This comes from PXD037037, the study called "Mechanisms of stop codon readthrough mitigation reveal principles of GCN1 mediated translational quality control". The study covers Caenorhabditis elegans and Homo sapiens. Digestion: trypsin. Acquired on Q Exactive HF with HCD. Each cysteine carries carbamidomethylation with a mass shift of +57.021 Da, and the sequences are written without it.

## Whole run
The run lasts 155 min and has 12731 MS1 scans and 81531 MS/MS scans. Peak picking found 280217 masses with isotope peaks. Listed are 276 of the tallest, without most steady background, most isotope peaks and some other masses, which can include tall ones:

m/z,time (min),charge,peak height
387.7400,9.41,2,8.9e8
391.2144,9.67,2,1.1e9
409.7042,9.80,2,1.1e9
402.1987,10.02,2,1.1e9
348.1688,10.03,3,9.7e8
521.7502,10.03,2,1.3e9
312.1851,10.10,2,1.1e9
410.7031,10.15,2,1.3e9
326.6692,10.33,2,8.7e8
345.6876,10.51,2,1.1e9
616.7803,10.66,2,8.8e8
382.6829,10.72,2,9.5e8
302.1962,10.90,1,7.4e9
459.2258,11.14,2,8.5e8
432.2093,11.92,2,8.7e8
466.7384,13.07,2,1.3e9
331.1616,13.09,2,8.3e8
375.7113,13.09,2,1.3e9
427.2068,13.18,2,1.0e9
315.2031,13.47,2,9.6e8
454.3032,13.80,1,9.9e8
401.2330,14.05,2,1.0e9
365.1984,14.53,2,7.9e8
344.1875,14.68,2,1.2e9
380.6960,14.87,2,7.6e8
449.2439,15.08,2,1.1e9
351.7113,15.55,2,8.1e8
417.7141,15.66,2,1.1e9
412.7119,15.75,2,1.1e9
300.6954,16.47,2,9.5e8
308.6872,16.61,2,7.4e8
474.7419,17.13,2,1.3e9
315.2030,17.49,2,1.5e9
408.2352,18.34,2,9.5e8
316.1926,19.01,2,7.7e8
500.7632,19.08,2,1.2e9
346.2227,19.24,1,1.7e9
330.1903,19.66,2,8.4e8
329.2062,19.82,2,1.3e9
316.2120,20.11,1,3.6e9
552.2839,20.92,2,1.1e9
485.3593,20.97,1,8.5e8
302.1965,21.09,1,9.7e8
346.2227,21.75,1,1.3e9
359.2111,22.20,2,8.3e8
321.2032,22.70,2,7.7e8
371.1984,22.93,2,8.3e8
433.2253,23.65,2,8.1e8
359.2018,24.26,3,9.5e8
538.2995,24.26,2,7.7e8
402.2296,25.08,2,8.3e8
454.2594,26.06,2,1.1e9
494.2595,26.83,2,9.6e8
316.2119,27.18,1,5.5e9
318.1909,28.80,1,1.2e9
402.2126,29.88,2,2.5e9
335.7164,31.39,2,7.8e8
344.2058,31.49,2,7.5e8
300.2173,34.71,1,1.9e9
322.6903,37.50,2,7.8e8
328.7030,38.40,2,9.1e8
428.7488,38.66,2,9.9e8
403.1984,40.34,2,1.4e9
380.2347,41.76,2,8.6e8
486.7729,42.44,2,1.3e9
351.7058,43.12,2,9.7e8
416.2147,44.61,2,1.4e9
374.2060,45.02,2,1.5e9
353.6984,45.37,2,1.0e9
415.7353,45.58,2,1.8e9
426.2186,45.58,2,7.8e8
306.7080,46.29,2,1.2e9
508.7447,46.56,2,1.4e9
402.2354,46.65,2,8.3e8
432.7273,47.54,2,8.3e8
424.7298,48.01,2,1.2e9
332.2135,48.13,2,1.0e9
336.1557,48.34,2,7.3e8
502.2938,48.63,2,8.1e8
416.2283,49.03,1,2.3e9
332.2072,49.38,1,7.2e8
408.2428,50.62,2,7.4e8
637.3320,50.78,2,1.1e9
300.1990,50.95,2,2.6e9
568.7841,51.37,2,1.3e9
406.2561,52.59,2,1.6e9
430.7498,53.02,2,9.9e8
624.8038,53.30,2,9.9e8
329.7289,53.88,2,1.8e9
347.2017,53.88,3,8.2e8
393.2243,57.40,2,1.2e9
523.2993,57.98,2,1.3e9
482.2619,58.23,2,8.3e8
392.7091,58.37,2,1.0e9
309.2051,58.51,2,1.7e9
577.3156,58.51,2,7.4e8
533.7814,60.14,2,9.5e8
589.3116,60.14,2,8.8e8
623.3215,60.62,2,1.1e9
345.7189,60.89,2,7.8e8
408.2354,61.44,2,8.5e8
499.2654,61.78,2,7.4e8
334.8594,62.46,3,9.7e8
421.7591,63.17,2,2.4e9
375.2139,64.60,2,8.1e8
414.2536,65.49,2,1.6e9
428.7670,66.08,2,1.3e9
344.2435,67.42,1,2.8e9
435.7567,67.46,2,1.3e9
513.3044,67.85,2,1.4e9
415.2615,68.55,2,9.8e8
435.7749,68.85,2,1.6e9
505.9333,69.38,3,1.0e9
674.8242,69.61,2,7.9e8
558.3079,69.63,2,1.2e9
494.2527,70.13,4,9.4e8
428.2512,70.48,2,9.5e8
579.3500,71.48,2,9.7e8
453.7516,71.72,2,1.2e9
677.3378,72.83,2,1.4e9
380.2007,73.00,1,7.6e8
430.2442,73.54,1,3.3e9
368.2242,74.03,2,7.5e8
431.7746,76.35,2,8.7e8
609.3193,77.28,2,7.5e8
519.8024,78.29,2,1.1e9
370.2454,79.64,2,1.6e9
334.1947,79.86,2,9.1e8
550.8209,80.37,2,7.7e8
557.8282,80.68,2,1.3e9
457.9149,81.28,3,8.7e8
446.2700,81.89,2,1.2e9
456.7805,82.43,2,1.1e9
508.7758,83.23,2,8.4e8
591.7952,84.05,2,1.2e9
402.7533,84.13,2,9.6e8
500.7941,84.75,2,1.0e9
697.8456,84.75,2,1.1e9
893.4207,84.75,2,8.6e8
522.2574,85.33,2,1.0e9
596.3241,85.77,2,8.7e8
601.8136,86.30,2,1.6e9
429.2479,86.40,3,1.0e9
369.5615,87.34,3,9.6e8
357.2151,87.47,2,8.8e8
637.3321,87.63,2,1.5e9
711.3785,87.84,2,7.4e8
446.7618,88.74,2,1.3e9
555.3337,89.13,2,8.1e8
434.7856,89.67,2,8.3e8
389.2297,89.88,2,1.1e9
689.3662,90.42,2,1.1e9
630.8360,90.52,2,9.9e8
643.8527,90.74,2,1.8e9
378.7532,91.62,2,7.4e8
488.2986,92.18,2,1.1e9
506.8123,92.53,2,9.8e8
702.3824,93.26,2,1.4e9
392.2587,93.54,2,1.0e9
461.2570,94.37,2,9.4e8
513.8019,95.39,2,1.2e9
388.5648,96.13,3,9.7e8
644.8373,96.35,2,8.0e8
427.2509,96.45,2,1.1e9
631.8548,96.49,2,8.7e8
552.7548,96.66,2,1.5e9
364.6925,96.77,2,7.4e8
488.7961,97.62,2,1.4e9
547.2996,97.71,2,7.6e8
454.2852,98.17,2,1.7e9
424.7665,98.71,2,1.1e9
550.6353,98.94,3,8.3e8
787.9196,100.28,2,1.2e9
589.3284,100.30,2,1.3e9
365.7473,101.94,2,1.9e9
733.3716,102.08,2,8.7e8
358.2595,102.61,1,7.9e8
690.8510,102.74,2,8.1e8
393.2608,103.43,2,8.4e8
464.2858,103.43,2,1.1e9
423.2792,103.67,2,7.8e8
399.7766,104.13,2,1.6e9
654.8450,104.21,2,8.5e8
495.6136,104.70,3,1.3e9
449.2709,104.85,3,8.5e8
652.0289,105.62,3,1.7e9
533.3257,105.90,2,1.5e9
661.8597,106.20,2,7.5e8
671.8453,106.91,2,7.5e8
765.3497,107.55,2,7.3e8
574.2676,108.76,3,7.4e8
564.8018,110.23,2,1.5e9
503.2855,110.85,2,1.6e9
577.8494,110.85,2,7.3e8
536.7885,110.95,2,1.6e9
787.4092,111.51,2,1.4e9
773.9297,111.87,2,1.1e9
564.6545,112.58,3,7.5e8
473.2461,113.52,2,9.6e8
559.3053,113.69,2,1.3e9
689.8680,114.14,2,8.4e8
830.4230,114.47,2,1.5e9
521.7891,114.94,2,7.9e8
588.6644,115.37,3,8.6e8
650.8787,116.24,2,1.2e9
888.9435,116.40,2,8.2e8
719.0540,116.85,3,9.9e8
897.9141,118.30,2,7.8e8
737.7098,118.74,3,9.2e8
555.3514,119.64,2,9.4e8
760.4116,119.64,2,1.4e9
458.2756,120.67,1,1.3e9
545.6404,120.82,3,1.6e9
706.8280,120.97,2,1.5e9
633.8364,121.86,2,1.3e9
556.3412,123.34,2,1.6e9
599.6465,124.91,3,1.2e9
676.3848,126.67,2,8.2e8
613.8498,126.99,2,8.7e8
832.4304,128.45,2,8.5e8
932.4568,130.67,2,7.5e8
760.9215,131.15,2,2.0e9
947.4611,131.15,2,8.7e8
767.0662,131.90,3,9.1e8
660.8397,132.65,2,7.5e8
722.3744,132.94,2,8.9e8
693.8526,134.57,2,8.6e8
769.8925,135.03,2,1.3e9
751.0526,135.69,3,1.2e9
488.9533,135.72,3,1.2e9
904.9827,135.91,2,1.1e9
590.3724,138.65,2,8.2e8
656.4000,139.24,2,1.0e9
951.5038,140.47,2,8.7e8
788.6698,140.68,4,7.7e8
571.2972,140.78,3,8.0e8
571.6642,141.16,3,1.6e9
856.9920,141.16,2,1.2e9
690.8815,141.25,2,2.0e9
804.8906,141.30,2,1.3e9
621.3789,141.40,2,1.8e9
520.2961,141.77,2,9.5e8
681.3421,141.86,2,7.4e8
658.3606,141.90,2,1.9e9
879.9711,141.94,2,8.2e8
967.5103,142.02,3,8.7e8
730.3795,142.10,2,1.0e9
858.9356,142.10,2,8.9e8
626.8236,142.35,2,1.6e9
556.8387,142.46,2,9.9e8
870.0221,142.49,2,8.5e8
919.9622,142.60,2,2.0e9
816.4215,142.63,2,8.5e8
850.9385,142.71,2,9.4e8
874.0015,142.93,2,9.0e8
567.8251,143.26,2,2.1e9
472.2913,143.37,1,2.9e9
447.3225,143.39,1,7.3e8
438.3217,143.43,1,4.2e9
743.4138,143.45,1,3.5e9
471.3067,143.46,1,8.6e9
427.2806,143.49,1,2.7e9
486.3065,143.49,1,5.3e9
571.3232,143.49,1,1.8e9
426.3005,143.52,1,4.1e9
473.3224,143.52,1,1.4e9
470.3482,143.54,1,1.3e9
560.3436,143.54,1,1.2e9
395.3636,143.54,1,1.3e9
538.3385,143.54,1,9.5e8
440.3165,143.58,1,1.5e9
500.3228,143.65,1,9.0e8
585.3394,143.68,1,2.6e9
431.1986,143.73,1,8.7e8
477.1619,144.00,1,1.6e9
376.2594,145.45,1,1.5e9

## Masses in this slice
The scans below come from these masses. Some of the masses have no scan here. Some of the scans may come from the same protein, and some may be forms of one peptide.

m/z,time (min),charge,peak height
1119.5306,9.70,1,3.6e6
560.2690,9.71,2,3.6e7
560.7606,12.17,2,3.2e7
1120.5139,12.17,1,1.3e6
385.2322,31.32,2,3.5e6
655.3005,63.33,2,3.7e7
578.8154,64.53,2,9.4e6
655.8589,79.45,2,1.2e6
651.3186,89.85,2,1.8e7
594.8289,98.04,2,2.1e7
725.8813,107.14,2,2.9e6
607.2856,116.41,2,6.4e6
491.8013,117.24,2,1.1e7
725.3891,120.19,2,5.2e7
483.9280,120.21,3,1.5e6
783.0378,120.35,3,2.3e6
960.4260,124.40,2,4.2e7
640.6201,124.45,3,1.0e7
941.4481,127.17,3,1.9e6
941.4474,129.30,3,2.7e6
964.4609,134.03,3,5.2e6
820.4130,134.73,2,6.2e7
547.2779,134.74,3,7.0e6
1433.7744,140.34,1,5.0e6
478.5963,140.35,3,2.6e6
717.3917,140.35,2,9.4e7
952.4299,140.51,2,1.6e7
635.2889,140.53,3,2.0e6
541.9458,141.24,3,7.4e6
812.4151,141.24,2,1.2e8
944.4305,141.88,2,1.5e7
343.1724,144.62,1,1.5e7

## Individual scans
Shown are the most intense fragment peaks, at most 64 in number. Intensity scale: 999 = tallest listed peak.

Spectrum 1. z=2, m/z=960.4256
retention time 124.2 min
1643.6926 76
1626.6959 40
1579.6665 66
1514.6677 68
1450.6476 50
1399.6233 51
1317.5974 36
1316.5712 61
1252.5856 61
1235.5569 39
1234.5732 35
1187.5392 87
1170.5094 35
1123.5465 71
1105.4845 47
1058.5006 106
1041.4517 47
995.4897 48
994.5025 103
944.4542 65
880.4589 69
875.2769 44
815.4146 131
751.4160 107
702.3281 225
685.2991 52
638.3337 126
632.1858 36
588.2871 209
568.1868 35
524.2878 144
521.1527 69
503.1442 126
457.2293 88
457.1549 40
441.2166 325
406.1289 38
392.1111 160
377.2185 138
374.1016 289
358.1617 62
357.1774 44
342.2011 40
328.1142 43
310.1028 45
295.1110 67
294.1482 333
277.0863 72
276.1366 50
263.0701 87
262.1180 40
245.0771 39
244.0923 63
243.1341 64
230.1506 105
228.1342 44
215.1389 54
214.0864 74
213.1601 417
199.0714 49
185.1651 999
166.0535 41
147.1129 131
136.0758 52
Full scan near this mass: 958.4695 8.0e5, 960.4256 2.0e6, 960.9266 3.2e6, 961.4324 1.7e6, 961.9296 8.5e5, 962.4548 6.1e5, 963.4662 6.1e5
Peak annotations: 147.11 = y1; 185.17 = a2; 213.16 = b2; 215.14 = int IE-CO; 228.13 = int LN; 230.15 = y2-CH4SO; 243.13 = int IE; 244.09 = int EN; 245.08 = int ED; 262.12 = int NF; 263.07 = int DM(ox); 276.14 = y2-H2O; 277.09 = int M(ox)E; 294.15 = y2; 295.11 = int FM(ox); 342.20 = b3; 357.18 = int NEL; 358.16 = int IED; 374.10 = int EDM(ox)-H2O; 377.22 = y3-CH4SO; 392.11 = int EDM(ox); 406.13 = int M(ox)EE; 441.22 = y3; 457.23 = b4; 521.15 = int EDM(ox)E; 524.29 = y4-CH4SO; 588.29 = y4; 638.33 = y5-CH4SO; 685.30 = y5-NH3; 702.33 = y5; 751.42 = y6-CH4SO; 815.41 = y6; 880.46 = y7-CH4SO; 944.45 = y7; 994.50 = y8-CH4SO; 1058.50 = y8; 1123.55 = y9-CH4SO; 1170.51 = y9-NH3; 1187.54 = y9; 1252.59 = y10-CH4SO; 1316.57 = y10; 1399.62 = y11-CH4SO; 1626.70 = b13; 1643.69 = y13-CH4SO
Candidates:
  VIEDM(ox)EENELNFFM(ox)K: very strong
From: NADH dehydrogenase [ubiquinone] 1 beta subcomplex subunit 10 (ndub-10, Q93831)

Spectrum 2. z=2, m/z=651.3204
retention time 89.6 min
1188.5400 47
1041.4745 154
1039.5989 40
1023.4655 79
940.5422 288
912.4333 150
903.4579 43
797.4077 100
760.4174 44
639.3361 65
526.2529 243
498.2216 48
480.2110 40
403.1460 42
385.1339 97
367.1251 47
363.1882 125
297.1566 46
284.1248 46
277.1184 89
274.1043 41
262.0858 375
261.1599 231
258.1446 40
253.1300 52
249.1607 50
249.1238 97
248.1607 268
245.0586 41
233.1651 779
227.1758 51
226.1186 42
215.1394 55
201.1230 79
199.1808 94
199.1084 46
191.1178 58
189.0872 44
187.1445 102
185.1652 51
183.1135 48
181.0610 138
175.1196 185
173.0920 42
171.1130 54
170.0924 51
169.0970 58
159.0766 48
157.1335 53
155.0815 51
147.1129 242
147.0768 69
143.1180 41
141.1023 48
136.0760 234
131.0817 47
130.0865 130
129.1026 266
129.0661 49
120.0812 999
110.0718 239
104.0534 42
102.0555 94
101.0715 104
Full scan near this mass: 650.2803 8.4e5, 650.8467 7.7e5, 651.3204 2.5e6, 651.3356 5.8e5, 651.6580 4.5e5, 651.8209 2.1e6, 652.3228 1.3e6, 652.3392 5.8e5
Peak annotations: 102.06 = imm(E); 120.08 = imm(F); 129.10 = y1-H2O; 130.09 = y1-NH3; 131.08 = int GT-CO; 136.08 = imm(Y); 147.11 = y1; 159.08 = int GT; 187.14 = int TI-CO; 215.14 = int TI; 233.17 = a2; 248.16 = y2; 249.12 = int FE-CO; 261.16 = b2; 274.10 = int DGT; 277.12 = int FE; 363.19 = y3; 403.15 = int EDGT; 526.25 = y4; 639.34 = y5; 797.41 = y7; 912.43 = y8; 1023.47 = y9-H2O; 1041.47 = y9; 1188.54 = y10
Candidates:
  LFEDGTIYDTK: very strong
From: TransThyretin-Related family domain (ttr-24, Q9XXR4)

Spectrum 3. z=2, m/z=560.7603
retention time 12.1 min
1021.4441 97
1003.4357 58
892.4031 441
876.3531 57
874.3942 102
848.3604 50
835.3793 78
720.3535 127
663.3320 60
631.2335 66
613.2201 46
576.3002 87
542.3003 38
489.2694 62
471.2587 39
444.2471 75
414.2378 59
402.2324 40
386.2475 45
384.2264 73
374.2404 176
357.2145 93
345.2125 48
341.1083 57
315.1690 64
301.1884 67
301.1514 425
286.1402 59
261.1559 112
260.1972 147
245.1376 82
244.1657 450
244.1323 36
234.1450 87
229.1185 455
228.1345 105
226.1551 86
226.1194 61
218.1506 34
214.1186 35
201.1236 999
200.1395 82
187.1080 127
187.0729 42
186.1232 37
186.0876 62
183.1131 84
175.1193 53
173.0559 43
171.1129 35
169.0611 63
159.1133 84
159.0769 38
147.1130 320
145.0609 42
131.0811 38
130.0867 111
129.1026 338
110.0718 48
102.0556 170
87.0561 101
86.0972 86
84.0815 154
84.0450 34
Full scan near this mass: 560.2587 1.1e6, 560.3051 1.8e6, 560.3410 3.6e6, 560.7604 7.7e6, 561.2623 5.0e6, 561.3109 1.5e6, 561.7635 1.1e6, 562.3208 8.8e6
Peak annotations: 84.05 = imm(E-H2O); 84.08 = imm(K-NH3); 102.06 = imm(E); 129.10 = y1-H2O; 130.09 = y1-NH3; 131.08 = int GT-CO; 145.06 = int GS; 147.11 = y1; 159.08 = int GT; 169.06 = int EG-H2O; 173.06 = int GN(deam); 187.07 = int EG; 201.12 = a2; 226.16 = y2-H2O; 229.12 = b2; 244.17 = y2; 286.14 = b3; 345.21 = y3; 384.23 = y4-H2O; 402.23 = y4; 471.26 = y5-H2O; 489.27 = y5; 576.30 = y6; 663.33 = y7; 720.35 = y8; 835.38 = y9; 874.39 = y10-H2O; 892.40 = y10; 1003.44 = y11-H2O; 1021.44 = y11
Candidates:
  VEGN(deam)GSSSGTPK: very strong
From: Peptidyl-prolyl cis-trans isomerase 7 (cyn-7, P52015)

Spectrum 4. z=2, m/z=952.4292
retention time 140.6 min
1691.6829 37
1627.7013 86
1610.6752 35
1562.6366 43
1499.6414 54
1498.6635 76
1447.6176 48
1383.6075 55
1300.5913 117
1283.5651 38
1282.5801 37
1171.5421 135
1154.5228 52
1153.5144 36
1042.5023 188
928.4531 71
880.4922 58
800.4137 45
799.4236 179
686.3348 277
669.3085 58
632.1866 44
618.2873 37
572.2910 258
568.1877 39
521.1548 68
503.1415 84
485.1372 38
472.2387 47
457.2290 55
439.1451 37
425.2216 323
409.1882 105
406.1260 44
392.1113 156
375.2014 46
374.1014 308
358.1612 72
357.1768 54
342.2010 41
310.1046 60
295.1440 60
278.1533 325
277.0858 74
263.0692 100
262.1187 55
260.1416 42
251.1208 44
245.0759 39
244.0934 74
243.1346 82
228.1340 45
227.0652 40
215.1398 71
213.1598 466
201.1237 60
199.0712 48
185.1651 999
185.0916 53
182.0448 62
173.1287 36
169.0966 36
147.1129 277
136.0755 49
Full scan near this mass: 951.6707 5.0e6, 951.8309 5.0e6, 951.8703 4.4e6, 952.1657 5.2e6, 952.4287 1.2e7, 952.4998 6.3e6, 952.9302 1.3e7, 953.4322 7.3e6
Compared with scan 1, the neutral mass is about 15.99 Da lighter. The peaks in common include that scan's b2, b3, b4 and y1. Moved by the same mass: that scan's y2 to 278.15, y3 to 425.22, y4 to 572.29, y5 to 686.33, y6 to 799.42.
Peak annotations: 147.11 = y1; 185.17 = a2; 213.16 = b2; 215.14 = int IE-CO; 227.07 = int ED-H2O; 228.13 = int LN; 243.13 = int IE; 244.09 = int EN; 245.08 = int ED; 260.14 = y2-H2O; 262.12 = int NF; 263.07 = int DM(ox); 277.09 = int M(ox)E; 278.15 = y2; 295.14 = int FF; 342.20 = b3; 357.18 = int NEL; 358.16 = int IED; 374.10 = int EDM(ox)-H2O; 375.20 = int LNF; 392.11 = int EDM(ox); 406.13 = int M(ox)EE; 409.19 = int NFF; 425.22 = y3; 457.23 = b4; 521.15 = int EDM(ox)E; 572.29 = y4; 669.31 = y5-NH3; 686.33 = y5; 799.42 = y6; 928.45 = y7; 1042.50 = y8; 1154.52 = y9-NH3; 1171.54 = y9; 1282.58 = y10-H2O; 1283.57 = y10-NH3; 1300.59 = y10; 1447.62 = y11; 1562.64 = y12; 1627.70 = y13-CH4SO; 1691.68 = y13
Candidates:
  VIEDM(ox)EENELNFFMK: very strong
From: NADH dehydrogenase [ubiquinone] 1 beta subcomplex subunit 10 (ndub-10, Q93831)

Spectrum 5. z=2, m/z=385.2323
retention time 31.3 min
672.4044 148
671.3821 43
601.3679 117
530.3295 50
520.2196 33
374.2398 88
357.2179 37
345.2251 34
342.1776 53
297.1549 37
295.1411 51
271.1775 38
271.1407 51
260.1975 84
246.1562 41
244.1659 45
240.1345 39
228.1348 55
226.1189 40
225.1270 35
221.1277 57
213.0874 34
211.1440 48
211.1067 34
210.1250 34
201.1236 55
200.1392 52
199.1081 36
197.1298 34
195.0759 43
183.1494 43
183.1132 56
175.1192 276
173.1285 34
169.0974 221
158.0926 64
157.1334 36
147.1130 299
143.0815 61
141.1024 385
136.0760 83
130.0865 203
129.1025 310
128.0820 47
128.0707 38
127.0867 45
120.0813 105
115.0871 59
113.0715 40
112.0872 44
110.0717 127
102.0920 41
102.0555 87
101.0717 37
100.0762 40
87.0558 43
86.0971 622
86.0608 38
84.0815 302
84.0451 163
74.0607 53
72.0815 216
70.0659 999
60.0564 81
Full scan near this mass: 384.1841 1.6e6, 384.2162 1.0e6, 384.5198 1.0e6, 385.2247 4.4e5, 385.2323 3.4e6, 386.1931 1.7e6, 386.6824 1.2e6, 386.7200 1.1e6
Peak annotations: 70.07 = imm(P); 72.08 = imm(V); 84.08 = imm(K-NH3); 86.10 = imm(L/I); 87.06 = imm(N); 115.09 = int AA-CO; 129.10 = y1-H2O; 130.09 = y1-NH3; 141.10 = a2; 143.08 = int AA; 147.11 = y1; 169.10 = b2; 200.14 = int NL-CO; 228.13 = int NL; 240.13 = b3; 260.20 = y2; 271.14 = int GVN; 297.15 = b4; 342.18 = int AGVN; 357.22 = y3-NH3; 374.24 = y3; 530.33 = y5; 601.37 = y6; 672.40 = y7
Candidates:
  PAAGVNLK: very strong
From: Transthyretin-like family protein (ttr-36, Q45EK1)

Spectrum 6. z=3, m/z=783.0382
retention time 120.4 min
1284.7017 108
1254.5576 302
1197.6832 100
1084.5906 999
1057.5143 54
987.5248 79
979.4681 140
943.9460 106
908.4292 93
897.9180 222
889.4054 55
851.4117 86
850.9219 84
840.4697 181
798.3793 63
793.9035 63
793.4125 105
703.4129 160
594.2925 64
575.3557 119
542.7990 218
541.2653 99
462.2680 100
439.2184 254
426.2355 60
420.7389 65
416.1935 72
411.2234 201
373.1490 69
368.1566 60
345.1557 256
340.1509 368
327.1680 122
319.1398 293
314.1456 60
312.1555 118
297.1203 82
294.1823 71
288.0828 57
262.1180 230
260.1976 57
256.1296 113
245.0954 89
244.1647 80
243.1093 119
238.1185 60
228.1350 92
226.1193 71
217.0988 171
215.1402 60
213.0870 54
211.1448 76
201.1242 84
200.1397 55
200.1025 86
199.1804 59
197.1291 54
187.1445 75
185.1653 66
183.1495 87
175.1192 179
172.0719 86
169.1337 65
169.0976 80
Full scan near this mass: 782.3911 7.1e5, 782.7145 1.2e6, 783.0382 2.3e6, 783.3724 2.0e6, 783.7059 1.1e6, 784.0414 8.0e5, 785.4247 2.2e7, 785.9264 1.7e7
Peak annotations: 172.07 = int NG; 175.12 = y1; 183.15 = int LP-CO; 187.14 = int LT-CO; 197.13 = int LT-H2O; 200.10 = int GAA; 201.12 = int SL; 211.14 = int LP; 215.14 = int LT; 243.11 = int NGA; 245.10 = b2-NH3; 262.12 = b2; 288.08 = int DDG; 314.15 = int NGAA; 319.14 = b3; 373.15 = b4-NH3; 420.74 = y7^2; 462.27 = y4; 542.80 = y9^2; 575.36 = y5; 703.41 = y6; 793.41 = y14^2; 840.47 = y7; 850.92 = y15^2; 908.43 = y16^2; 943.95 = y17^2; 979.47 = y18^2; 987.52 = y8; 1084.59 = y9; 1197.68 = y10; 1284.70 = y11
Candidates:
  FNGAAADDGDESLPFHQLTSVR: very strong
From: Protein-tyrosine sulfotransferase A (tpst-1, O77081)

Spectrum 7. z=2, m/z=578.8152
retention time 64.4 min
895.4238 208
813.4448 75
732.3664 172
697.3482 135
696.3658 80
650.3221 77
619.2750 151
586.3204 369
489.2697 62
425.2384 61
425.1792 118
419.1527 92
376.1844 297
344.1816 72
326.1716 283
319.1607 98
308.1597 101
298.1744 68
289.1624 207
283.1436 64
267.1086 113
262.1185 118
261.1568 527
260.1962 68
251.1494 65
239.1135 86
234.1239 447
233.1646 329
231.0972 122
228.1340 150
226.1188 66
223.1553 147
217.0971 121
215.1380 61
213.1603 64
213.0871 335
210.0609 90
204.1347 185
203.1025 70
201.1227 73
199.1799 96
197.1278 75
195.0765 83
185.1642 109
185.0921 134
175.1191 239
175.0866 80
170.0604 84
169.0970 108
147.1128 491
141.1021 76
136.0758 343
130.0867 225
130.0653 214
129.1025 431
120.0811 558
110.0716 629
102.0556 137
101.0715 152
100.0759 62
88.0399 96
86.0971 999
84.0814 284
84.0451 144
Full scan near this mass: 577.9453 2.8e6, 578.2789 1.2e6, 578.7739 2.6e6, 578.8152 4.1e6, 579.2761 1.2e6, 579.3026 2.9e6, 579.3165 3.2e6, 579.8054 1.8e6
Peak annotations: 84.05 = imm(E-H2O); 84.08 = imm(K-NH3); 86.10 = imm(L/I); 101.07 = imm(Q); 102.06 = a1; 129.10 = y1-H2O; 130.09 = y1-NH3; 147.11 = y1; 203.10 = a2; 213.09 = b2-H2O; 231.10 = b2; 261.16 = y2; 326.17 = b3-H2O; 344.18 = b3; 376.18 = y3; 425.24 = b4-H2O; 489.27 = y4; 586.32 = y5; 697.35 = y6-NH3; 813.44 = y7
Candidates:
  ETIVQPLN(deam)NK: strong
  ETIVQPLNN(deam)K: very weak
These differ only in where the modification sits.
From: NADH dehydrogenase [ubiquinone] 1 beta subcomplex subunit 10 (ndub-10, Q93831)

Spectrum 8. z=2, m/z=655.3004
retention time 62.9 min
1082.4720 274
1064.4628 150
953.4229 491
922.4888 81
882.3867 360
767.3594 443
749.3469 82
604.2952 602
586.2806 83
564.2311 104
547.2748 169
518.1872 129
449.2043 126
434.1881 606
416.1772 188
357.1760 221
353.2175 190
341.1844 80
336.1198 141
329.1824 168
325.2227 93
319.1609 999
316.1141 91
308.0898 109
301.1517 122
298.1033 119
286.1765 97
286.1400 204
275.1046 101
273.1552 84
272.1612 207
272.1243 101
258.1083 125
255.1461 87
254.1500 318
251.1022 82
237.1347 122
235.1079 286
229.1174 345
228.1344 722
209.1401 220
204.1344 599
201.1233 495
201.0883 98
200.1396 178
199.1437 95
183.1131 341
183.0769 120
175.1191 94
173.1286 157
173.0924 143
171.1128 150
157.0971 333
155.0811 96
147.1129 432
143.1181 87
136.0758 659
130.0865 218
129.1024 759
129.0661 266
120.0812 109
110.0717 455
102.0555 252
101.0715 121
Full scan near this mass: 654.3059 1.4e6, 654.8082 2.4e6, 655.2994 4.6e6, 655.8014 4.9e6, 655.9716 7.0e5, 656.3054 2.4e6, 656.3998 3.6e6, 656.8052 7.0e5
Peak annotations: -
Candidates: no confident match

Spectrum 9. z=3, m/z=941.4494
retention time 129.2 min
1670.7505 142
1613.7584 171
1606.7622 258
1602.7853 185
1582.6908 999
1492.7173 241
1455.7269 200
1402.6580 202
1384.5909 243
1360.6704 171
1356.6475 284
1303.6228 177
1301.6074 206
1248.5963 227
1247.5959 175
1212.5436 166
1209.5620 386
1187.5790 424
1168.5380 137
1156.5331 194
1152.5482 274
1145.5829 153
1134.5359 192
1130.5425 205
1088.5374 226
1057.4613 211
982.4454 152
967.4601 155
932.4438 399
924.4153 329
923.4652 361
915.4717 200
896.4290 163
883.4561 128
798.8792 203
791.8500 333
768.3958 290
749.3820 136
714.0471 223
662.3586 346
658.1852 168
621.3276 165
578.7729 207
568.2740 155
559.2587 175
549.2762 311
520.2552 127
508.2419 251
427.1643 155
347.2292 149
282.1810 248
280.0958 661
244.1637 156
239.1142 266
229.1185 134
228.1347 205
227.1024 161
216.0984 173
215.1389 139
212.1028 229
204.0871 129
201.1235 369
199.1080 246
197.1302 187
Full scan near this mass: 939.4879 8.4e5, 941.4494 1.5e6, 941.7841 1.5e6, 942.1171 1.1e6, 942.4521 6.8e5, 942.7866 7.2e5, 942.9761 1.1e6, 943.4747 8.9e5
Peak annotations: -
Candidates: no confident match

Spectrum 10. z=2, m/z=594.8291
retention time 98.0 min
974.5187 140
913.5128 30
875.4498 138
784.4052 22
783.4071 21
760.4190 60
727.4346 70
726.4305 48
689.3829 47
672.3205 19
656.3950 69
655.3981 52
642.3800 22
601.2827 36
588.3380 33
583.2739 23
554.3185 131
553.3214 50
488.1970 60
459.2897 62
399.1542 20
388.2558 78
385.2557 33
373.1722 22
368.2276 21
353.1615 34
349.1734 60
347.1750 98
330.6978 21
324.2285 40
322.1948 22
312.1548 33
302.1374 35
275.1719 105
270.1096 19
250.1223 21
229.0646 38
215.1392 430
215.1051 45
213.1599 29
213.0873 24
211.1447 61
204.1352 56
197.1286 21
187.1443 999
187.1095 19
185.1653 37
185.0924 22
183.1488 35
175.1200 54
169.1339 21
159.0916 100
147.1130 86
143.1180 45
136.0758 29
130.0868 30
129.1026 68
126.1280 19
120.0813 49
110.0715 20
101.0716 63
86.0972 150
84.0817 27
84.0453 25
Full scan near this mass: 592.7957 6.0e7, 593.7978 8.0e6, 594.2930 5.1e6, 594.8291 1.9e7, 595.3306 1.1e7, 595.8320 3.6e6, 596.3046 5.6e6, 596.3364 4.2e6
Peak annotations: 84.05 = imm(E-H2O); 84.08 = imm(K-NH3); 86.10 = imm(L/I); 129.10 = y1-H2O; 130.09 = y1-NH3; 147.11 = y1; 185.17 = int LV-CO; 187.11 = y2-NH3; 187.14 = a2; 197.13 = b2-H2O; 204.14 = y2; 213.16 = int LV; 215.11 = int VD; 215.14 = b2; 275.17 = y3; 302.14 = int ATE; 373.17 = int ATEA; 388.26 = y4; 459.29 = y5; 588.34 = y6; 689.38 = y7; 760.42 = y8; 875.45 = y9; 974.52 = y10
Candidates:
  TLVDATEALAGK: very strong
From: protein-disulfide reductase (C32D5.8, Q65ZJ7)

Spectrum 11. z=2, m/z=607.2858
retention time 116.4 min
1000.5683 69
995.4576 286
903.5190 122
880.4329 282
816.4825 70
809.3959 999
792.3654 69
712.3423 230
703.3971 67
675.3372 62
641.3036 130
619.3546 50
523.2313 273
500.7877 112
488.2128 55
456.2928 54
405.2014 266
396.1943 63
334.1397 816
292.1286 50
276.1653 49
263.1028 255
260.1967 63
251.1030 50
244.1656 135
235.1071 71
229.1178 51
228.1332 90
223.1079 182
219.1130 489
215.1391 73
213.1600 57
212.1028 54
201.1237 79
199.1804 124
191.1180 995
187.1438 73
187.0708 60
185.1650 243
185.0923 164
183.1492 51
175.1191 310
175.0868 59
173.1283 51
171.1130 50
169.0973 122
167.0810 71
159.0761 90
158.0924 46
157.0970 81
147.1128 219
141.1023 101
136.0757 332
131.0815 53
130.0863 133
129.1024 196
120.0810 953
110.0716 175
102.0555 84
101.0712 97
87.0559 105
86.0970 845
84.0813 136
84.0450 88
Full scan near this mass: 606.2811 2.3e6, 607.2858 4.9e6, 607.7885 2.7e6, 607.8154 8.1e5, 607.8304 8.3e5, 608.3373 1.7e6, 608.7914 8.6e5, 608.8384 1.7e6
Peak annotations: 120.08 = imm(F); 141.10 = int AP-CO; 158.09 = y1-NH3; 159.08 = int DA-CO; 169.10 = int AP; 175.12 = y1; 187.07 = int DA; 191.12 = a2; 219.11 = b2; 235.11 = int FD-CO; 263.10 = int FD; 334.14 = b3; 396.19 = y6-H2O^2; 405.20 = y6^2; 488.21 = int PATW(diox); 523.23 = y3-NH3; 641.30 = y4; 712.34 = y5; 792.37 = y6-NH3; 809.40 = y6; 880.43 = y7; 995.46 = y8
Candidates:
  AFDAPATW(diox)FR: strong
From: NADH dehydrogenase [ubiquinone] 1 beta subcomplex subunit 10 (ndub-10, Q93831)

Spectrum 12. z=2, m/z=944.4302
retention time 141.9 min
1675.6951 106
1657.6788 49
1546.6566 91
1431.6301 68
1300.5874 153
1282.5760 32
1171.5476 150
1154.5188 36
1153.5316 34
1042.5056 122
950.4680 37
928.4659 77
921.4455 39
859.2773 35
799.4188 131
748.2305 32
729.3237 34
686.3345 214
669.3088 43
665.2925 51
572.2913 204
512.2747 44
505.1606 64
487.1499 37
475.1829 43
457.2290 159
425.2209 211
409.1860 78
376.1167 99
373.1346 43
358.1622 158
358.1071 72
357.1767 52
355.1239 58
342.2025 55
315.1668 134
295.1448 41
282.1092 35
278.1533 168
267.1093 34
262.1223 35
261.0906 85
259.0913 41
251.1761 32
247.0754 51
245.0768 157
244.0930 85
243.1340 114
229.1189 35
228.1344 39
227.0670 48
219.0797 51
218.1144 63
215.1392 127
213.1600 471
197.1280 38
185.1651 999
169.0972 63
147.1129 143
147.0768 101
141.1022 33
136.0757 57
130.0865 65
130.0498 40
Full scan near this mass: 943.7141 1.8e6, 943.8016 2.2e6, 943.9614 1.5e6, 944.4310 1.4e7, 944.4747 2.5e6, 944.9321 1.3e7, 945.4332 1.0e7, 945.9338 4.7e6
Relative to scan 4, the neutral mass is about 16.00 Da lighter. Recurring here: scan 4's y3, y4, y5, y6, y7, y8, y9 and y10. Shifted by that mass: that scan's y11 to 1431.63, y12 to 1546.66, y13 to 1675.70.
Peak annotations: 130.09 = y1-NH3; 147.11 = y1; 185.17 = a2; 213.16 = b2; 215.14 = int IE-CO; 219.08 = int DM-CO; 227.07 = int ED-H2O; 228.13 = int LN; 243.13 = int IE; 244.09 = int EN; 245.08 = int ED; 247.08 = int DM; 259.09 = int EE; 261.09 = int ME; 278.15 = y2; 295.14 = int FF; 342.20 = b3; 355.12 = int EEN-H2O; 357.18 = int NEL; 358.11 = int EDM-H2O; 358.16 = int IED; 373.13 = int EEN; 376.12 = int EDM; 409.19 = int NFF; 425.22 = y3; 457.23 = b4; 505.16 = int EDME; 572.29 = y4; 669.31 = y5-NH3; 686.33 = y5; 799.42 = y6; 928.47 = y7; 1042.51 = y8; 1153.53 = y9-H2O; 1154.52 = y9-NH3; 1171.55 = y9; 1282.58 = y10-H2O; 1300.59 = y10; 1431.63 = y11; 1546.66 = y12; 1657.68 = y13-H2O; 1675.70 = y13
Candidates:
  VIEDMEENELNFFMK: very strong
From: NADH dehydrogenase [ubiquinone] 1 beta subcomplex subunit 10 (ndub-10, Q93831)

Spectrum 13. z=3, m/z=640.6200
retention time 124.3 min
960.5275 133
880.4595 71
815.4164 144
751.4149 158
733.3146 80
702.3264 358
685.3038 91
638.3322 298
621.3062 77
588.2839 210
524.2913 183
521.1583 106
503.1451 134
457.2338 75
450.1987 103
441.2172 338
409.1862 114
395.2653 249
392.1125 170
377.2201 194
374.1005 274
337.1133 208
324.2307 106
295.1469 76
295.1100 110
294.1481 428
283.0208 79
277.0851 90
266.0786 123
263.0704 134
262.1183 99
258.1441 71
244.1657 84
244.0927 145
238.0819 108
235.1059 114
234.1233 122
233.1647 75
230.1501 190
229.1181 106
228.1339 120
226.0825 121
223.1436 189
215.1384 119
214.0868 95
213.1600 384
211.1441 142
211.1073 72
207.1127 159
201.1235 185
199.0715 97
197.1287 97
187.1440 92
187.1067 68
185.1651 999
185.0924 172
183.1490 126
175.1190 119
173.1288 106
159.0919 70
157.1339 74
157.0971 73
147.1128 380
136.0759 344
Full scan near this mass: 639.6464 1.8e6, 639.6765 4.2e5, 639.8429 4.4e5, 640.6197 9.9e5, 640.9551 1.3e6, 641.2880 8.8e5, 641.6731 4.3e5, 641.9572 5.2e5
The same neutral mass as scan 1, in a different charge state and at about the same time. Shared peaks include scan 1's b2, b4, y1, y2, y3, y4, y5 and y6.
Peak annotations: 147.11 = y1; 185.17 = a2; 213.16 = b2; 230.15 = y2-CH4SO; 294.15 = y2; 374.10 = int EDM(ox)-H2O; 377.22 = y3-CH4SO; 392.11 = int EDM(ox); 409.19 = int NFF; 441.22 = y3; 457.23 = b4; 521.16 = int EDM(ox)E; 524.29 = y4-CH4SO; 588.28 = y4; 638.33 = y5-CH4SO; 685.30 = y5-NH3; 702.33 = y5; 733.31 = b6; 751.41 = y6-CH4SO; 815.42 = y6; 880.46 = y7-CH4SO
Candidates:
  VIEDM(ox)EENELNFFM(ox)K: very strong
From: NADH dehydrogenase [ubiquinone] 1 beta subcomplex subunit 10 (ndub-10, Q93831)

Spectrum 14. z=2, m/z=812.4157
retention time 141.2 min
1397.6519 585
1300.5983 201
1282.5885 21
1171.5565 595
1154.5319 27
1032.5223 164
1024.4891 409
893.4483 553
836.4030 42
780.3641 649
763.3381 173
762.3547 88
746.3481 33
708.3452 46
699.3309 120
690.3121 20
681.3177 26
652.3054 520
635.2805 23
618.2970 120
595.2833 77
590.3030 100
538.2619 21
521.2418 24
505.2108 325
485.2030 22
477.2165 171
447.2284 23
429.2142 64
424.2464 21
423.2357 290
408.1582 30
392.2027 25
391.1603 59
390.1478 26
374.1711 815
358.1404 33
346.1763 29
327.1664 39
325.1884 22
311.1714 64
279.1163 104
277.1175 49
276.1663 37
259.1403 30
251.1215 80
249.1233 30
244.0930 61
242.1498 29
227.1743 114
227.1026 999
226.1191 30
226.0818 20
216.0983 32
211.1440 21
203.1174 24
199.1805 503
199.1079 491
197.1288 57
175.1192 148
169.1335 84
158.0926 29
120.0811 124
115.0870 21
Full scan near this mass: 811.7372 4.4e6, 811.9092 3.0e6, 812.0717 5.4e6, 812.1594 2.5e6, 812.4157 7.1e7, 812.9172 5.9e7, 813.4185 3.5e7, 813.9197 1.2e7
Peak annotations: 120.08 = imm(F); 158.09 = y1-NH3; 175.12 = y1; 199.11 = int PE-CO; 199.18 = a2; 211.14 = int IP; 227.10 = int PE; 227.17 = b2; 242.15 = int IQ; 249.12 = int FT; 251.12 = int FM-CO; 259.14 = y2-NH3; 276.17 = y2; 277.12 = int EF; 279.12 = int FM; 374.17 = int PEF; 390.15 = int EFM-H2O; 392.20 = int FMI; 408.16 = int EFM; 423.24 = y3; 447.23 = y8^2; 505.21 = int PEFM; 521.24 = int EFMI; 538.26 = y4; 595.28 = y5; 618.30 = int PEFMI; 635.28 = y6-NH3; 652.31 = y6; 699.33 = y12^2; 762.35 = y7-H2O; 763.34 = y7-NH3; 780.36 = y7; 893.45 = y8; 1024.49 = y9; 1154.53 = y10-NH3; 1171.56 = y10; 1282.59 = y11-H2O; 1300.60 = y11; 1397.65 = y12
Candidates:
  IIPEFMIQGGDFTR: very strong
From: Peptidyl-prolyl cis-trans isomerase 7 (cyn-7, P52015) (or a close relative)

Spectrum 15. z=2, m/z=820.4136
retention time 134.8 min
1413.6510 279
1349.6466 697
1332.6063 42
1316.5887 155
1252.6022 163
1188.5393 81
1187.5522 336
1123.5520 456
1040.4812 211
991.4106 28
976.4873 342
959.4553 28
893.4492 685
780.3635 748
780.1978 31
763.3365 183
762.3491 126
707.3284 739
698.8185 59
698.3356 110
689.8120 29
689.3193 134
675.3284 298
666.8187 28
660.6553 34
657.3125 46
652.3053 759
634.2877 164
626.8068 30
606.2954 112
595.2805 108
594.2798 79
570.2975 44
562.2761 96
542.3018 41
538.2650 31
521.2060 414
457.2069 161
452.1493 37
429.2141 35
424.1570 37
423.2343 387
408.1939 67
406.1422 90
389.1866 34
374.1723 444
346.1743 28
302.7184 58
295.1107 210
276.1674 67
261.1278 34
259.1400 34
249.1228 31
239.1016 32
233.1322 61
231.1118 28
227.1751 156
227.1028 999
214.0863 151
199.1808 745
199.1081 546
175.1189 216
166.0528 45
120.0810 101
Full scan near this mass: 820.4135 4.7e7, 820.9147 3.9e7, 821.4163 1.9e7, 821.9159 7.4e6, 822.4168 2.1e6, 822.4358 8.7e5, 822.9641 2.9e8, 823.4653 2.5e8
Against scan 14, the neutral mass is about 16.00 Da heavier. Recurring here: that scan's y1, y2, y3, y4, y5, y6, y7 and y8. Shifted by that mass, divided by the ion's charge: that scan's y9 to 1040.48, y10 to 1187.55, y11 to 1316.59, y12 to 1413.65, y12^2 to 707.33.
Peak annotations: 120.08 = imm(F); 175.12 = y1; 199.11 = int PE-CO; 199.18 = a2; 227.10 = int PE; 227.18 = b2; 231.11 = int FT-H2O; 233.13 = int M(ox)I-CO; 249.12 = int FT; 259.14 = y2-NH3; 261.13 = int M(ox)I; 276.17 = y2; 295.11 = int FM(ox); 374.17 = int PEF; 389.19 = int M(ox)IQ; 406.14 = int EFM(ox)-H2O; 408.19 = int FM(ox)I; 423.23 = y3; 424.16 = int EFM(ox); 521.21 = int PEFM(ox); 538.27 = y4; 594.28 = y10^2; 595.28 = y5; 634.29 = y6-H2O; 652.31 = y6; 675.33 = y12-CH4SO^2; 698.82 = y12-NH3^2; 707.33 = y12^2; 762.35 = y7-H2O; 763.34 = y7-NH3; 780.36 = y7; 893.45 = y8; 976.49 = y9-CH4SO; 1040.48 = y9; 1123.55 = y10-CH4SO; 1187.55 = y10; 1252.60 = y11-CH4SO; 1316.59 = y11; 1349.65 = y12-CH4SO; 1413.65 = y12
Candidates:
  IIPEFM(ox)IQGGDFTR: very strong
From: Peptidyl-prolyl cis-trans isomerase 7 (cyn-7, P52015) (or a close relative)

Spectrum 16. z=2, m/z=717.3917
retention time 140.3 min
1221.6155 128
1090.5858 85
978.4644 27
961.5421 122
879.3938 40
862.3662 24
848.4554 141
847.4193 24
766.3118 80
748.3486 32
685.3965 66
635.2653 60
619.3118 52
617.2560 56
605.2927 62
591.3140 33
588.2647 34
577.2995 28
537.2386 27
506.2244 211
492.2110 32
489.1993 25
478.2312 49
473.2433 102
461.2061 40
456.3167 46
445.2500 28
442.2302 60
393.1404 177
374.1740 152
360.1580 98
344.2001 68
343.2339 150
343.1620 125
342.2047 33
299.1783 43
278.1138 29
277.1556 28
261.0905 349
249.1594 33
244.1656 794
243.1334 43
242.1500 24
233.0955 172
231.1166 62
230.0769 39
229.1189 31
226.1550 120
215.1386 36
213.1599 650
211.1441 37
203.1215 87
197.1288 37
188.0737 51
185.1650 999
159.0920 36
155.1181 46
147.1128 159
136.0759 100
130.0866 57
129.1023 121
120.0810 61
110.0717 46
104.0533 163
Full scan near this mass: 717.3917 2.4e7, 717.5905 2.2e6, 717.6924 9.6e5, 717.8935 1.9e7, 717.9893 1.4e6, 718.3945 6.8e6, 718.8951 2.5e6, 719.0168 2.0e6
Peak annotations: 104.05 = imm(M); 129.10 = y1-H2O; 130.09 = y1-NH3; 136.08 = imm(Y); 147.11 = y1; 185.17 = a2; 197.13 = int VP; 203.12 = int VM-CO; 213.16 = b2; 215.14 = int EL-CO; 226.16 = y2-H2O; 229.12 = int DI; 230.08 = int ND; 231.12 = int VM; 233.10 = int ME-CO; 243.13 = int EL; 244.17 = y2; 249.16 = int LY-CO; 261.09 = int ME; 277.16 = int LY; 278.11 = int YN; 343.16 = int NDI; 343.23 = y3; 344.20 = b3; 360.16 = int VME; 374.17 = int MEL; 393.14 = int YND; 442.23 = int NDIV; 445.25 = a4; 456.32 = y4; 473.24 = b4; 506.22 = int LYND; 537.24 = int MELY; 685.40 = y6; 848.46 = y7; 961.54 = y8; 978.46 = b8; 1090.59 = y9; 1221.62 = y10
Candidates:
  IVMELYNDIVPK: very strong
From: Peptidyl-prolyl cis-trans isomerase 7 (cyn-7, P52015) (or a close relative)

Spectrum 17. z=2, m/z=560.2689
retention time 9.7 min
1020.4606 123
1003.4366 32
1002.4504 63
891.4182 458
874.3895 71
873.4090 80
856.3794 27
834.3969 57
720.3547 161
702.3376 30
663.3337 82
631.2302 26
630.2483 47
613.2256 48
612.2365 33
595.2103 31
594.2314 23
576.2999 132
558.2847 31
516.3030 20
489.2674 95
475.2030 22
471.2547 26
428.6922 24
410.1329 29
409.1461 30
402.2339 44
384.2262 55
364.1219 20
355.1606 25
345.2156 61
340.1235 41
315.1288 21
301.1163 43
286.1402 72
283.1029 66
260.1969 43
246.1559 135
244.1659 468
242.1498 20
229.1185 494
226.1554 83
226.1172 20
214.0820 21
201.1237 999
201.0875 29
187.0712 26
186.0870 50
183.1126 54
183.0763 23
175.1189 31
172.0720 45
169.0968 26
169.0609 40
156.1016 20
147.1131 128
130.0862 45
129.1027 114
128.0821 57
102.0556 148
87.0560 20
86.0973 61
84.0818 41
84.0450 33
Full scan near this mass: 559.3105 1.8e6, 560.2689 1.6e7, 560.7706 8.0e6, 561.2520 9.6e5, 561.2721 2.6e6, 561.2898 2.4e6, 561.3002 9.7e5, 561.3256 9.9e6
Relative to scan 3, the neutral mass is about 0.98 Da lighter. Recurring here: that scan's y1, y2, y3, y4, y5, y6, y7 and y8. Shifted by that mass: that scan's y9 to 834.40, y10 to 891.42, y11 to 1020.46.
Peak annotations: 84.05 = imm(E-H2O); 84.08 = imm(K-NH3); 87.06 = imm(N); 102.06 = imm(E); 129.10 = y1-H2O; 130.09 = y1-NH3; 147.11 = y1; 169.06 = int EG-H2O; 172.07 = int GN; 187.07 = int EG; 201.12 = a2; 226.16 = y2-H2O; 229.12 = b2; 244.17 = y2; 283.10 = int EGN-H2O; 286.14 = b3; 301.12 = int EGN; 345.22 = y3; 384.23 = y4-H2O; 402.23 = y4; 471.25 = y5-H2O; 489.27 = y5; 558.28 = y6-H2O; 576.30 = y6; 663.33 = y7; 702.34 = y8-H2O; 720.35 = y8; 834.40 = y9; 873.41 = y10-H2O; 874.39 = y10-NH3; 891.42 = y10; 1002.45 = y11-H2O; 1003.44 = y11-NH3; 1020.46 = y11
Candidates:
  VEGNGSSSGTPK: very strong
From: Peptidyl-prolyl cis-trans isomerase 7 (cyn-7, P52015)

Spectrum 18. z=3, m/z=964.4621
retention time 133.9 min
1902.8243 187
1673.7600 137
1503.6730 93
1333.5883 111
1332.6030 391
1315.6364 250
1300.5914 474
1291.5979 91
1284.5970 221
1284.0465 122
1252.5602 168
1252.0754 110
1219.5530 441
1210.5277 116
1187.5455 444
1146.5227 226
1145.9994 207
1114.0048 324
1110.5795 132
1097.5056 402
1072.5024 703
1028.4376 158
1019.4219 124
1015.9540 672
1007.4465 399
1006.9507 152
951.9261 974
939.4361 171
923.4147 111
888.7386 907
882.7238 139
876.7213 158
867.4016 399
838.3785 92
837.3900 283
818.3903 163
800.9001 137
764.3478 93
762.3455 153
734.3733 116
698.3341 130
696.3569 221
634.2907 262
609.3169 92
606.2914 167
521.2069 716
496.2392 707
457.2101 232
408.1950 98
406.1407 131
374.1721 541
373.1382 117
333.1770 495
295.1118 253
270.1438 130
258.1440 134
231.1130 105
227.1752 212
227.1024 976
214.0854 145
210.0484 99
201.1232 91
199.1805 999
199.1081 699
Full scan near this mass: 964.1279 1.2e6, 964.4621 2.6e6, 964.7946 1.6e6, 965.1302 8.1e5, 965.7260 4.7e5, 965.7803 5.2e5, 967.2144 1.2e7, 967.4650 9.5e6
Peak annotations: 199.11 = int PE-CO; 199.18 = a2; 201.12 = int SI; 227.10 = int PE; 227.18 = b2; 258.14 = y2-H2O; 295.11 = int FM(ox); 333.18 = y3; 374.17 = int PEF; 408.20 = int FM(ox)I; 496.24 = y4; 521.21 = int PEFM(ox); 609.32 = y5; 634.29 = int PEFM(ox)I; 696.36 = y6; 762.35 = int PEFM(ox)IQ; 837.39 = y16^2; 888.74 = y25^3; 923.41 = y18^2; 939.44 = y9; 951.93 = y19^2; 1006.95 = y20-H2O^2; 1007.45 = y20-NH3^2; 1015.95 = y20^2; 1072.50 = y21^2; 1097.51 = y11; 1146.00 = y22^2; 1187.55 = y23-CH4SO^2; 1210.53 = y23-H2O^2; 1219.55 = y23^2; 1252.08 = y24-CH4SO^2; 1284.05 = y24^2; 1300.59 = y25-CH4SO^2; 1332.60 = y25^2; 1673.76 = y16; 1902.82 = y19
Candidates:
  IIPEFM(ox)IQGGDFTRGN(deam)GTGGESIYGEK at M+1: strong
From: Peptidyl-prolyl cis-trans isomerase 7 (cyn-7, P52015)

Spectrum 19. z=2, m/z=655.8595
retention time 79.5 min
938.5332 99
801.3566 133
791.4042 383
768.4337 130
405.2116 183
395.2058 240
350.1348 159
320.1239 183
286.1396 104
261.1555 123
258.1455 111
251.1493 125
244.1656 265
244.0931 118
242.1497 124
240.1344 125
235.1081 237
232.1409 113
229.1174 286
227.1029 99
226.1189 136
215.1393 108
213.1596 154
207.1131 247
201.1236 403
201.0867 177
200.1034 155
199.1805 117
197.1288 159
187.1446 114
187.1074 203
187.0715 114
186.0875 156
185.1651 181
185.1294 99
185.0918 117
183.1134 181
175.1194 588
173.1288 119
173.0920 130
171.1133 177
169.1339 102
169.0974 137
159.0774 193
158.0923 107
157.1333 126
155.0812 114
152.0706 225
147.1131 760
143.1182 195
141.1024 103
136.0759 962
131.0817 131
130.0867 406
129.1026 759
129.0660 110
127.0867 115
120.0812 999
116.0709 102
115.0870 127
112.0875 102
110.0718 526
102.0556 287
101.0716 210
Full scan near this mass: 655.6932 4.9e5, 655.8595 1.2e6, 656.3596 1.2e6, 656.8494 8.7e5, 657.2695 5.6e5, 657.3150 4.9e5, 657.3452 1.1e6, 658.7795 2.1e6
Peak annotations: 110.07 = imm(H); 129.10 = y1-H2O; 130.09 = y1-NH3; 147.11 = y1; 201.12 = a2; 229.12 = b2; 258.15 = a3; 261.16 = y2; 286.14 = b3; 395.21 = int HISG; 405.21 = y4; 768.43 = y7; 938.53 = y9
Candidates:
  LDGSGILHISGNK: very strong
From: SHSP domain-containing protein (hsp-12.3, Q20164)

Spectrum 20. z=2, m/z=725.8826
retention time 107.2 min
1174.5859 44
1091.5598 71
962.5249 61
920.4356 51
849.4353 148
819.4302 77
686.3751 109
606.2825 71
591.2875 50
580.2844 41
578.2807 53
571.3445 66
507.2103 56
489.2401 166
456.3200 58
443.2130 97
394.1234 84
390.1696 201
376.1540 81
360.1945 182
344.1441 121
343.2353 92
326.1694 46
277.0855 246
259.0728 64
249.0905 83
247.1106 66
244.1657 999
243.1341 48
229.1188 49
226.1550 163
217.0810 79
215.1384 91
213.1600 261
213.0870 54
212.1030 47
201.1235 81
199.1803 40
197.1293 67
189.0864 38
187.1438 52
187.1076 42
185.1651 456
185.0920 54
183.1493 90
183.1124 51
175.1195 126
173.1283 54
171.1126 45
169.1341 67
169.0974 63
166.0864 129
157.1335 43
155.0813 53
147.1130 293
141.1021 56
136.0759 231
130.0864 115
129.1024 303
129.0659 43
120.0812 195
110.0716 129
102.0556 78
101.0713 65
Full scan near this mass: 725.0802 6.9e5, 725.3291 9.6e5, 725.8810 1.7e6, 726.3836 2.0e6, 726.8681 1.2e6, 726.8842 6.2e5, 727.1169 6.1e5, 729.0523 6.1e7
Compared with scan 16, the neutral mass is about 16.98 Da heavier. Recurring here: that scan's b2, y1, y2, y3 and y4.
Peak annotations: 102.06 = imm(E); 129.10 = y1-H2O; 130.09 = y1-NH3; 136.08 = imm(Y); 147.11 = y1; 169.13 = int VP-CO; 185.17 = a2; 197.13 = int VP; 201.12 = int DI-CO; 213.16 = b2; 215.14 = int EL-CO; 226.16 = y2-H2O; 229.12 = int DI; 243.13 = int EL; 244.17 = y2; 247.11 = int VM(ox); 249.09 = int M(ox)E-CO; 259.07 = int M(ox)E-H2O; 277.09 = int M(ox)E; 343.24 = y3; 344.14 = int N(deam)DI; 360.19 = b3; 376.15 = int VM(ox)E; 390.17 = int M(ox)EL; 394.12 = int YN(deam)D; 443.21 = int N(deam)DIV; 456.32 = y4; 489.24 = b4; 507.21 = int LYN(deam)D; 571.34 = y5; 686.38 = y6; 849.44 = y7; 962.52 = y8; 1091.56 = y9
Candidates:
  IVM(ox)ELYN(deam)DIVPK: very strong
From: Peptidyl-prolyl cis-trans isomerase 7 (cyn-7, P52015) (or a close relative)

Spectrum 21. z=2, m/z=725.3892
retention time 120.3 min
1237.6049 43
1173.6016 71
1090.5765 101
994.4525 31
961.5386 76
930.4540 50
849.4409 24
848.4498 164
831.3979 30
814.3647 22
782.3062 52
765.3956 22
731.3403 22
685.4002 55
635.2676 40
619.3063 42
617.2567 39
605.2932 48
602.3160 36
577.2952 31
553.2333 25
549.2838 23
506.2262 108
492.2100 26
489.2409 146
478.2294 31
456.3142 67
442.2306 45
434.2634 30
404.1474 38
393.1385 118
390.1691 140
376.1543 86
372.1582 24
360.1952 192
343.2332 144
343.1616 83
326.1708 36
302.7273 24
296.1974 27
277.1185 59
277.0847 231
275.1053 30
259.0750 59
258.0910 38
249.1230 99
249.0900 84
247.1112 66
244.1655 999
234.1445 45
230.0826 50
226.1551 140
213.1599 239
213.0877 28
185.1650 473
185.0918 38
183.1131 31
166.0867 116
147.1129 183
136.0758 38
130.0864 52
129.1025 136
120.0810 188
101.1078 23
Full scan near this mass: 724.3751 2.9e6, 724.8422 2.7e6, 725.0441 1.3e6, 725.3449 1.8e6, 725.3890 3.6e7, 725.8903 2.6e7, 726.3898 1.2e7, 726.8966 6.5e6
Compared with scan 20, the neutral mass is about 0.99 Da lighter. Shared peaks include that scan's b2, b3, b4, y1, y2, y3 and y4. Shifted by that mass: scan 20's y6 to 685.40, y7 to 848.45, y8 to 961.54, y9 to 1090.58.
Peak annotations: 101.11 = imm(K); 129.10 = y1-H2O; 130.09 = y1-NH3; 136.08 = imm(Y); 147.11 = y1; 185.17 = a2; 213.16 = b2; 226.16 = y2-H2O; 244.17 = y2; 247.11 = int VM(ox); 249.09 = int M(ox)E-CO; 259.08 = int M(ox)E-H2O; 277.08 = int M(ox)E; 296.20 = b3-CH4SO; 343.16 = int NDI; 343.23 = y3; 360.20 = b3; 372.16 = int M(ox)EL-H2O; 376.15 = int VM(ox)E; 390.17 = int M(ox)EL; 393.14 = int YND; 442.23 = int NDIV; 456.31 = y4; 489.24 = b4; 506.23 = int LYND; 553.23 = int M(ox)ELY; 602.32 = b5; 619.31 = y10^2; 685.40 = y6; 765.40 = b6; 848.45 = y7; 930.45 = b8-CH4SO; 961.54 = y8; 994.45 = b8; 1090.58 = y9; 1237.60 = y10
Candidates:
  IVM(ox)ELYNDIVPK: very strong
From: Peptidyl-prolyl cis-trans isomerase 7 (cyn-7, P52015) (or a close relative)

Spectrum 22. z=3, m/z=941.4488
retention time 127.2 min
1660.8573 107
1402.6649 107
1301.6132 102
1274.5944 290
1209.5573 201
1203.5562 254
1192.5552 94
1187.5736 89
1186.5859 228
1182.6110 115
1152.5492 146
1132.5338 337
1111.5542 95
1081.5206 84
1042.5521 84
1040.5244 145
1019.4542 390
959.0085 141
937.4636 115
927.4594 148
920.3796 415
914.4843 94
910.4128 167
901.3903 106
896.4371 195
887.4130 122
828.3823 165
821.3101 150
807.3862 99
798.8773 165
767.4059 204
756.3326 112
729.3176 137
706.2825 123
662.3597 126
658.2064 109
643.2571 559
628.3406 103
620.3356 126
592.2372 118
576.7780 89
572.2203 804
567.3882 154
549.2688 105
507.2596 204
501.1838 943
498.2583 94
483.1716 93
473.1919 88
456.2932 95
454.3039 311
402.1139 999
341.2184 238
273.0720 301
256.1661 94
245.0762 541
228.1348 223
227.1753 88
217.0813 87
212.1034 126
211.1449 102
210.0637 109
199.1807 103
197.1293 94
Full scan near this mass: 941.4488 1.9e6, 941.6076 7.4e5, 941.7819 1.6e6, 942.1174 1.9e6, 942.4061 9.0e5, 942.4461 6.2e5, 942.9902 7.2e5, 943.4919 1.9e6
Peak annotations: 212.10 = int GPG; 507.26 = y4; 549.27 = b6; 576.78 = b12^2; 620.34 = y5; 662.36 = b7; 767.41 = y6; 798.88 = y14-NH3^2; 807.39 = y14^2; 896.44 = b9; 914.48 = y7; 1019.45 = b21-H2O^2; 1042.55 = y8; 1081.52 = b11; 1111.55 = y9-H2O; 1152.55 = b12; 1186.59 = y10; 1192.56 = b13-NH3; 1209.56 = b13; 1301.61 = y11; 1402.66 = y12
Candidates:
  HTGPGVLSM(ox)ANAGPNTN(deam)GSQFFLCTVK: strong
From: Peptidyl-prolyl cis-trans isomerase 7 (cyn-7, P52015) (or a close relative)

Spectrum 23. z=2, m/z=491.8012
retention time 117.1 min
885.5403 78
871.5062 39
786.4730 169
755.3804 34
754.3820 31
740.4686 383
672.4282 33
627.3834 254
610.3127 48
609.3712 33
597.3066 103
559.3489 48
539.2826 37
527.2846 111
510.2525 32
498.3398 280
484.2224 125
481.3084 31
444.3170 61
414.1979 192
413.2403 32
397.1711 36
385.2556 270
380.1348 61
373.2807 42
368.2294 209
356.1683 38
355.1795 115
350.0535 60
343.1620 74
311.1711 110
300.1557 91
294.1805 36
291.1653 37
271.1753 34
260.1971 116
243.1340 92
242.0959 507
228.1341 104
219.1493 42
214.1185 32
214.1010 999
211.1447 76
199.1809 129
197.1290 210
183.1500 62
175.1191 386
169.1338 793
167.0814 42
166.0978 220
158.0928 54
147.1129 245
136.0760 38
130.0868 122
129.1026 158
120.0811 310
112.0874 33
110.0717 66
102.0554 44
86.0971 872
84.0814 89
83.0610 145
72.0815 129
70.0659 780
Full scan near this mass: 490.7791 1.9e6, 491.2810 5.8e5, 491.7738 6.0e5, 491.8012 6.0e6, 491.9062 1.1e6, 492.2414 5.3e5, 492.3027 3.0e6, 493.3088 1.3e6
Peak annotations: 70.07 = imm(P); 72.08 = imm(V); 84.08 = imm(K-NH3); 86.10 = imm(L/I); 129.10 = y1-H2O; 130.09 = y1-NH3; 147.11 = y1; 169.13 = a2; 197.13 = b2; 260.20 = y2; 300.16 = int LDA; 311.17 = b3; 343.16 = int NLD; 373.28 = y3; 413.24 = int LDAL; 414.20 = int NLDA; 444.32 = y4; 539.28 = b5; 559.35 = y5; 672.43 = y6; 786.47 = y7; 885.54 = y8
Candidates:
  PVNLDALIK: very strong
From: Protein-tyrosine sulfotransferase A (tpst-1, O77081)

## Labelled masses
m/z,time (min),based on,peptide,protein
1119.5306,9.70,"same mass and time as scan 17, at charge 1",VEGNGSSSGTPK,cyn-7
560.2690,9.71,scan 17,VEGNGSSSGTPK,cyn-7
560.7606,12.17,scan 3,VEGN(deam)GSSSGTPK,cyn-7
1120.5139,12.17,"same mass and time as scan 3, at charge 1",VEGN(deam)GSSSGTPK,cyn-7
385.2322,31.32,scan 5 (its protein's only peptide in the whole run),PAAGVNLK,ttr-36 (rests on one peptide)
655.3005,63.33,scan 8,unknown,-
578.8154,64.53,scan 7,ETIVQPLN(deam)NK (site uncertain),ndub-10
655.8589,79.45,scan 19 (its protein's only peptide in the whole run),LDGSGILHISGNK,hsp-12.3 (rests on one peptide)
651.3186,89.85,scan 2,LFEDGTIYDTK,ttr-24
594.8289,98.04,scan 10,TLVDATEALAGK,C32D5.8
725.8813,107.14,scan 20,IVM(ox)ELYN(deam)DIVPK,cyn-7 (or a close relative)
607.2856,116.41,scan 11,AFDAPATW(diox)FR,ndub-10
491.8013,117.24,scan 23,PVNLDALIK,tpst-1
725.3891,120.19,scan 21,IVM(ox)ELYNDIVPK,cyn-7 (or a close relative)
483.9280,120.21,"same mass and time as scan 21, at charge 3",IVM(ox)ELYNDIVPK,cyn-7 (or a close relative)
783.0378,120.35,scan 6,FNGAAADDGDESLPFHQLTSVR,tpst-1
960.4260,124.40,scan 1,VIEDM(ox)EENELNFFM(ox)K,ndub-10
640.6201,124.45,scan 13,VIEDM(ox)EENELNFFM(ox)K,ndub-10
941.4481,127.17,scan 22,HTGPGVLSM(ox)ANAGPNTN(deam)GSQFFLCTVK,cyn-7 (or a close relative)
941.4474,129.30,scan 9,unknown,-
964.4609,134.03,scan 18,IIPEFM(ox)IQGGDFTRGN(deam)GTGGESIYGEK at M+1,cyn-7
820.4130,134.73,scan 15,IIPEFM(ox)IQGGDFTR,cyn-7 (or a close relative)
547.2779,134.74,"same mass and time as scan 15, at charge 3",IIPEFM(ox)IQGGDFTR,cyn-7 (or a close relative)
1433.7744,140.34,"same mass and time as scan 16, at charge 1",IVMELYNDIVPK,cyn-7 (or a close relative)
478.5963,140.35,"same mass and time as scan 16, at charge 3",IVMELYNDIVPK,cyn-7 (or a close relative)
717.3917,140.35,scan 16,IVMELYNDIVPK,cyn-7 (or a close relative)
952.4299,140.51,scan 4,VIEDM(ox)EENELNFFMK,ndub-10
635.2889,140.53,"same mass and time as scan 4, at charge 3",VIEDM(ox)EENELNFFMK,ndub-10
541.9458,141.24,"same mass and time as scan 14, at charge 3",IIPEFMIQGGDFTR,cyn-7 (or a close relative)
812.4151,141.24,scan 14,IIPEFMIQGGDFTR,cyn-7 (or a close relative)
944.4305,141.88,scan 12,VIEDMEENELNFFMK,ndub-10
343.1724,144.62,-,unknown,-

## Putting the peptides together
- Scans 1, 4, 7, 11, 12 and 13: 3 peptides of NADH dehydrogenase [ubiquinone] 1 beta subcomplex subunit 10 (ndub-10, Q93831). These scans cover residues 43-62 and 131-145 of its 260 residues.
- Scans 3, 14, 15, 16, 17, 18, 20, 21 and 22: 5 peptides of Peptidyl-prolyl cis-trans isomerase 7 (cyn-7, P52015). These scans cover residues 20-31, 63-89, 99-125 and 149-160 of its 171 residues. 3 of the peptides could also come from a close relative.
- Scans 6 and 23: 2 peptides of Protein-tyrosine sulfotransferase A (tpst-1, O77081). These scans cover residues 39-60 and 291-299 of its 380 residues.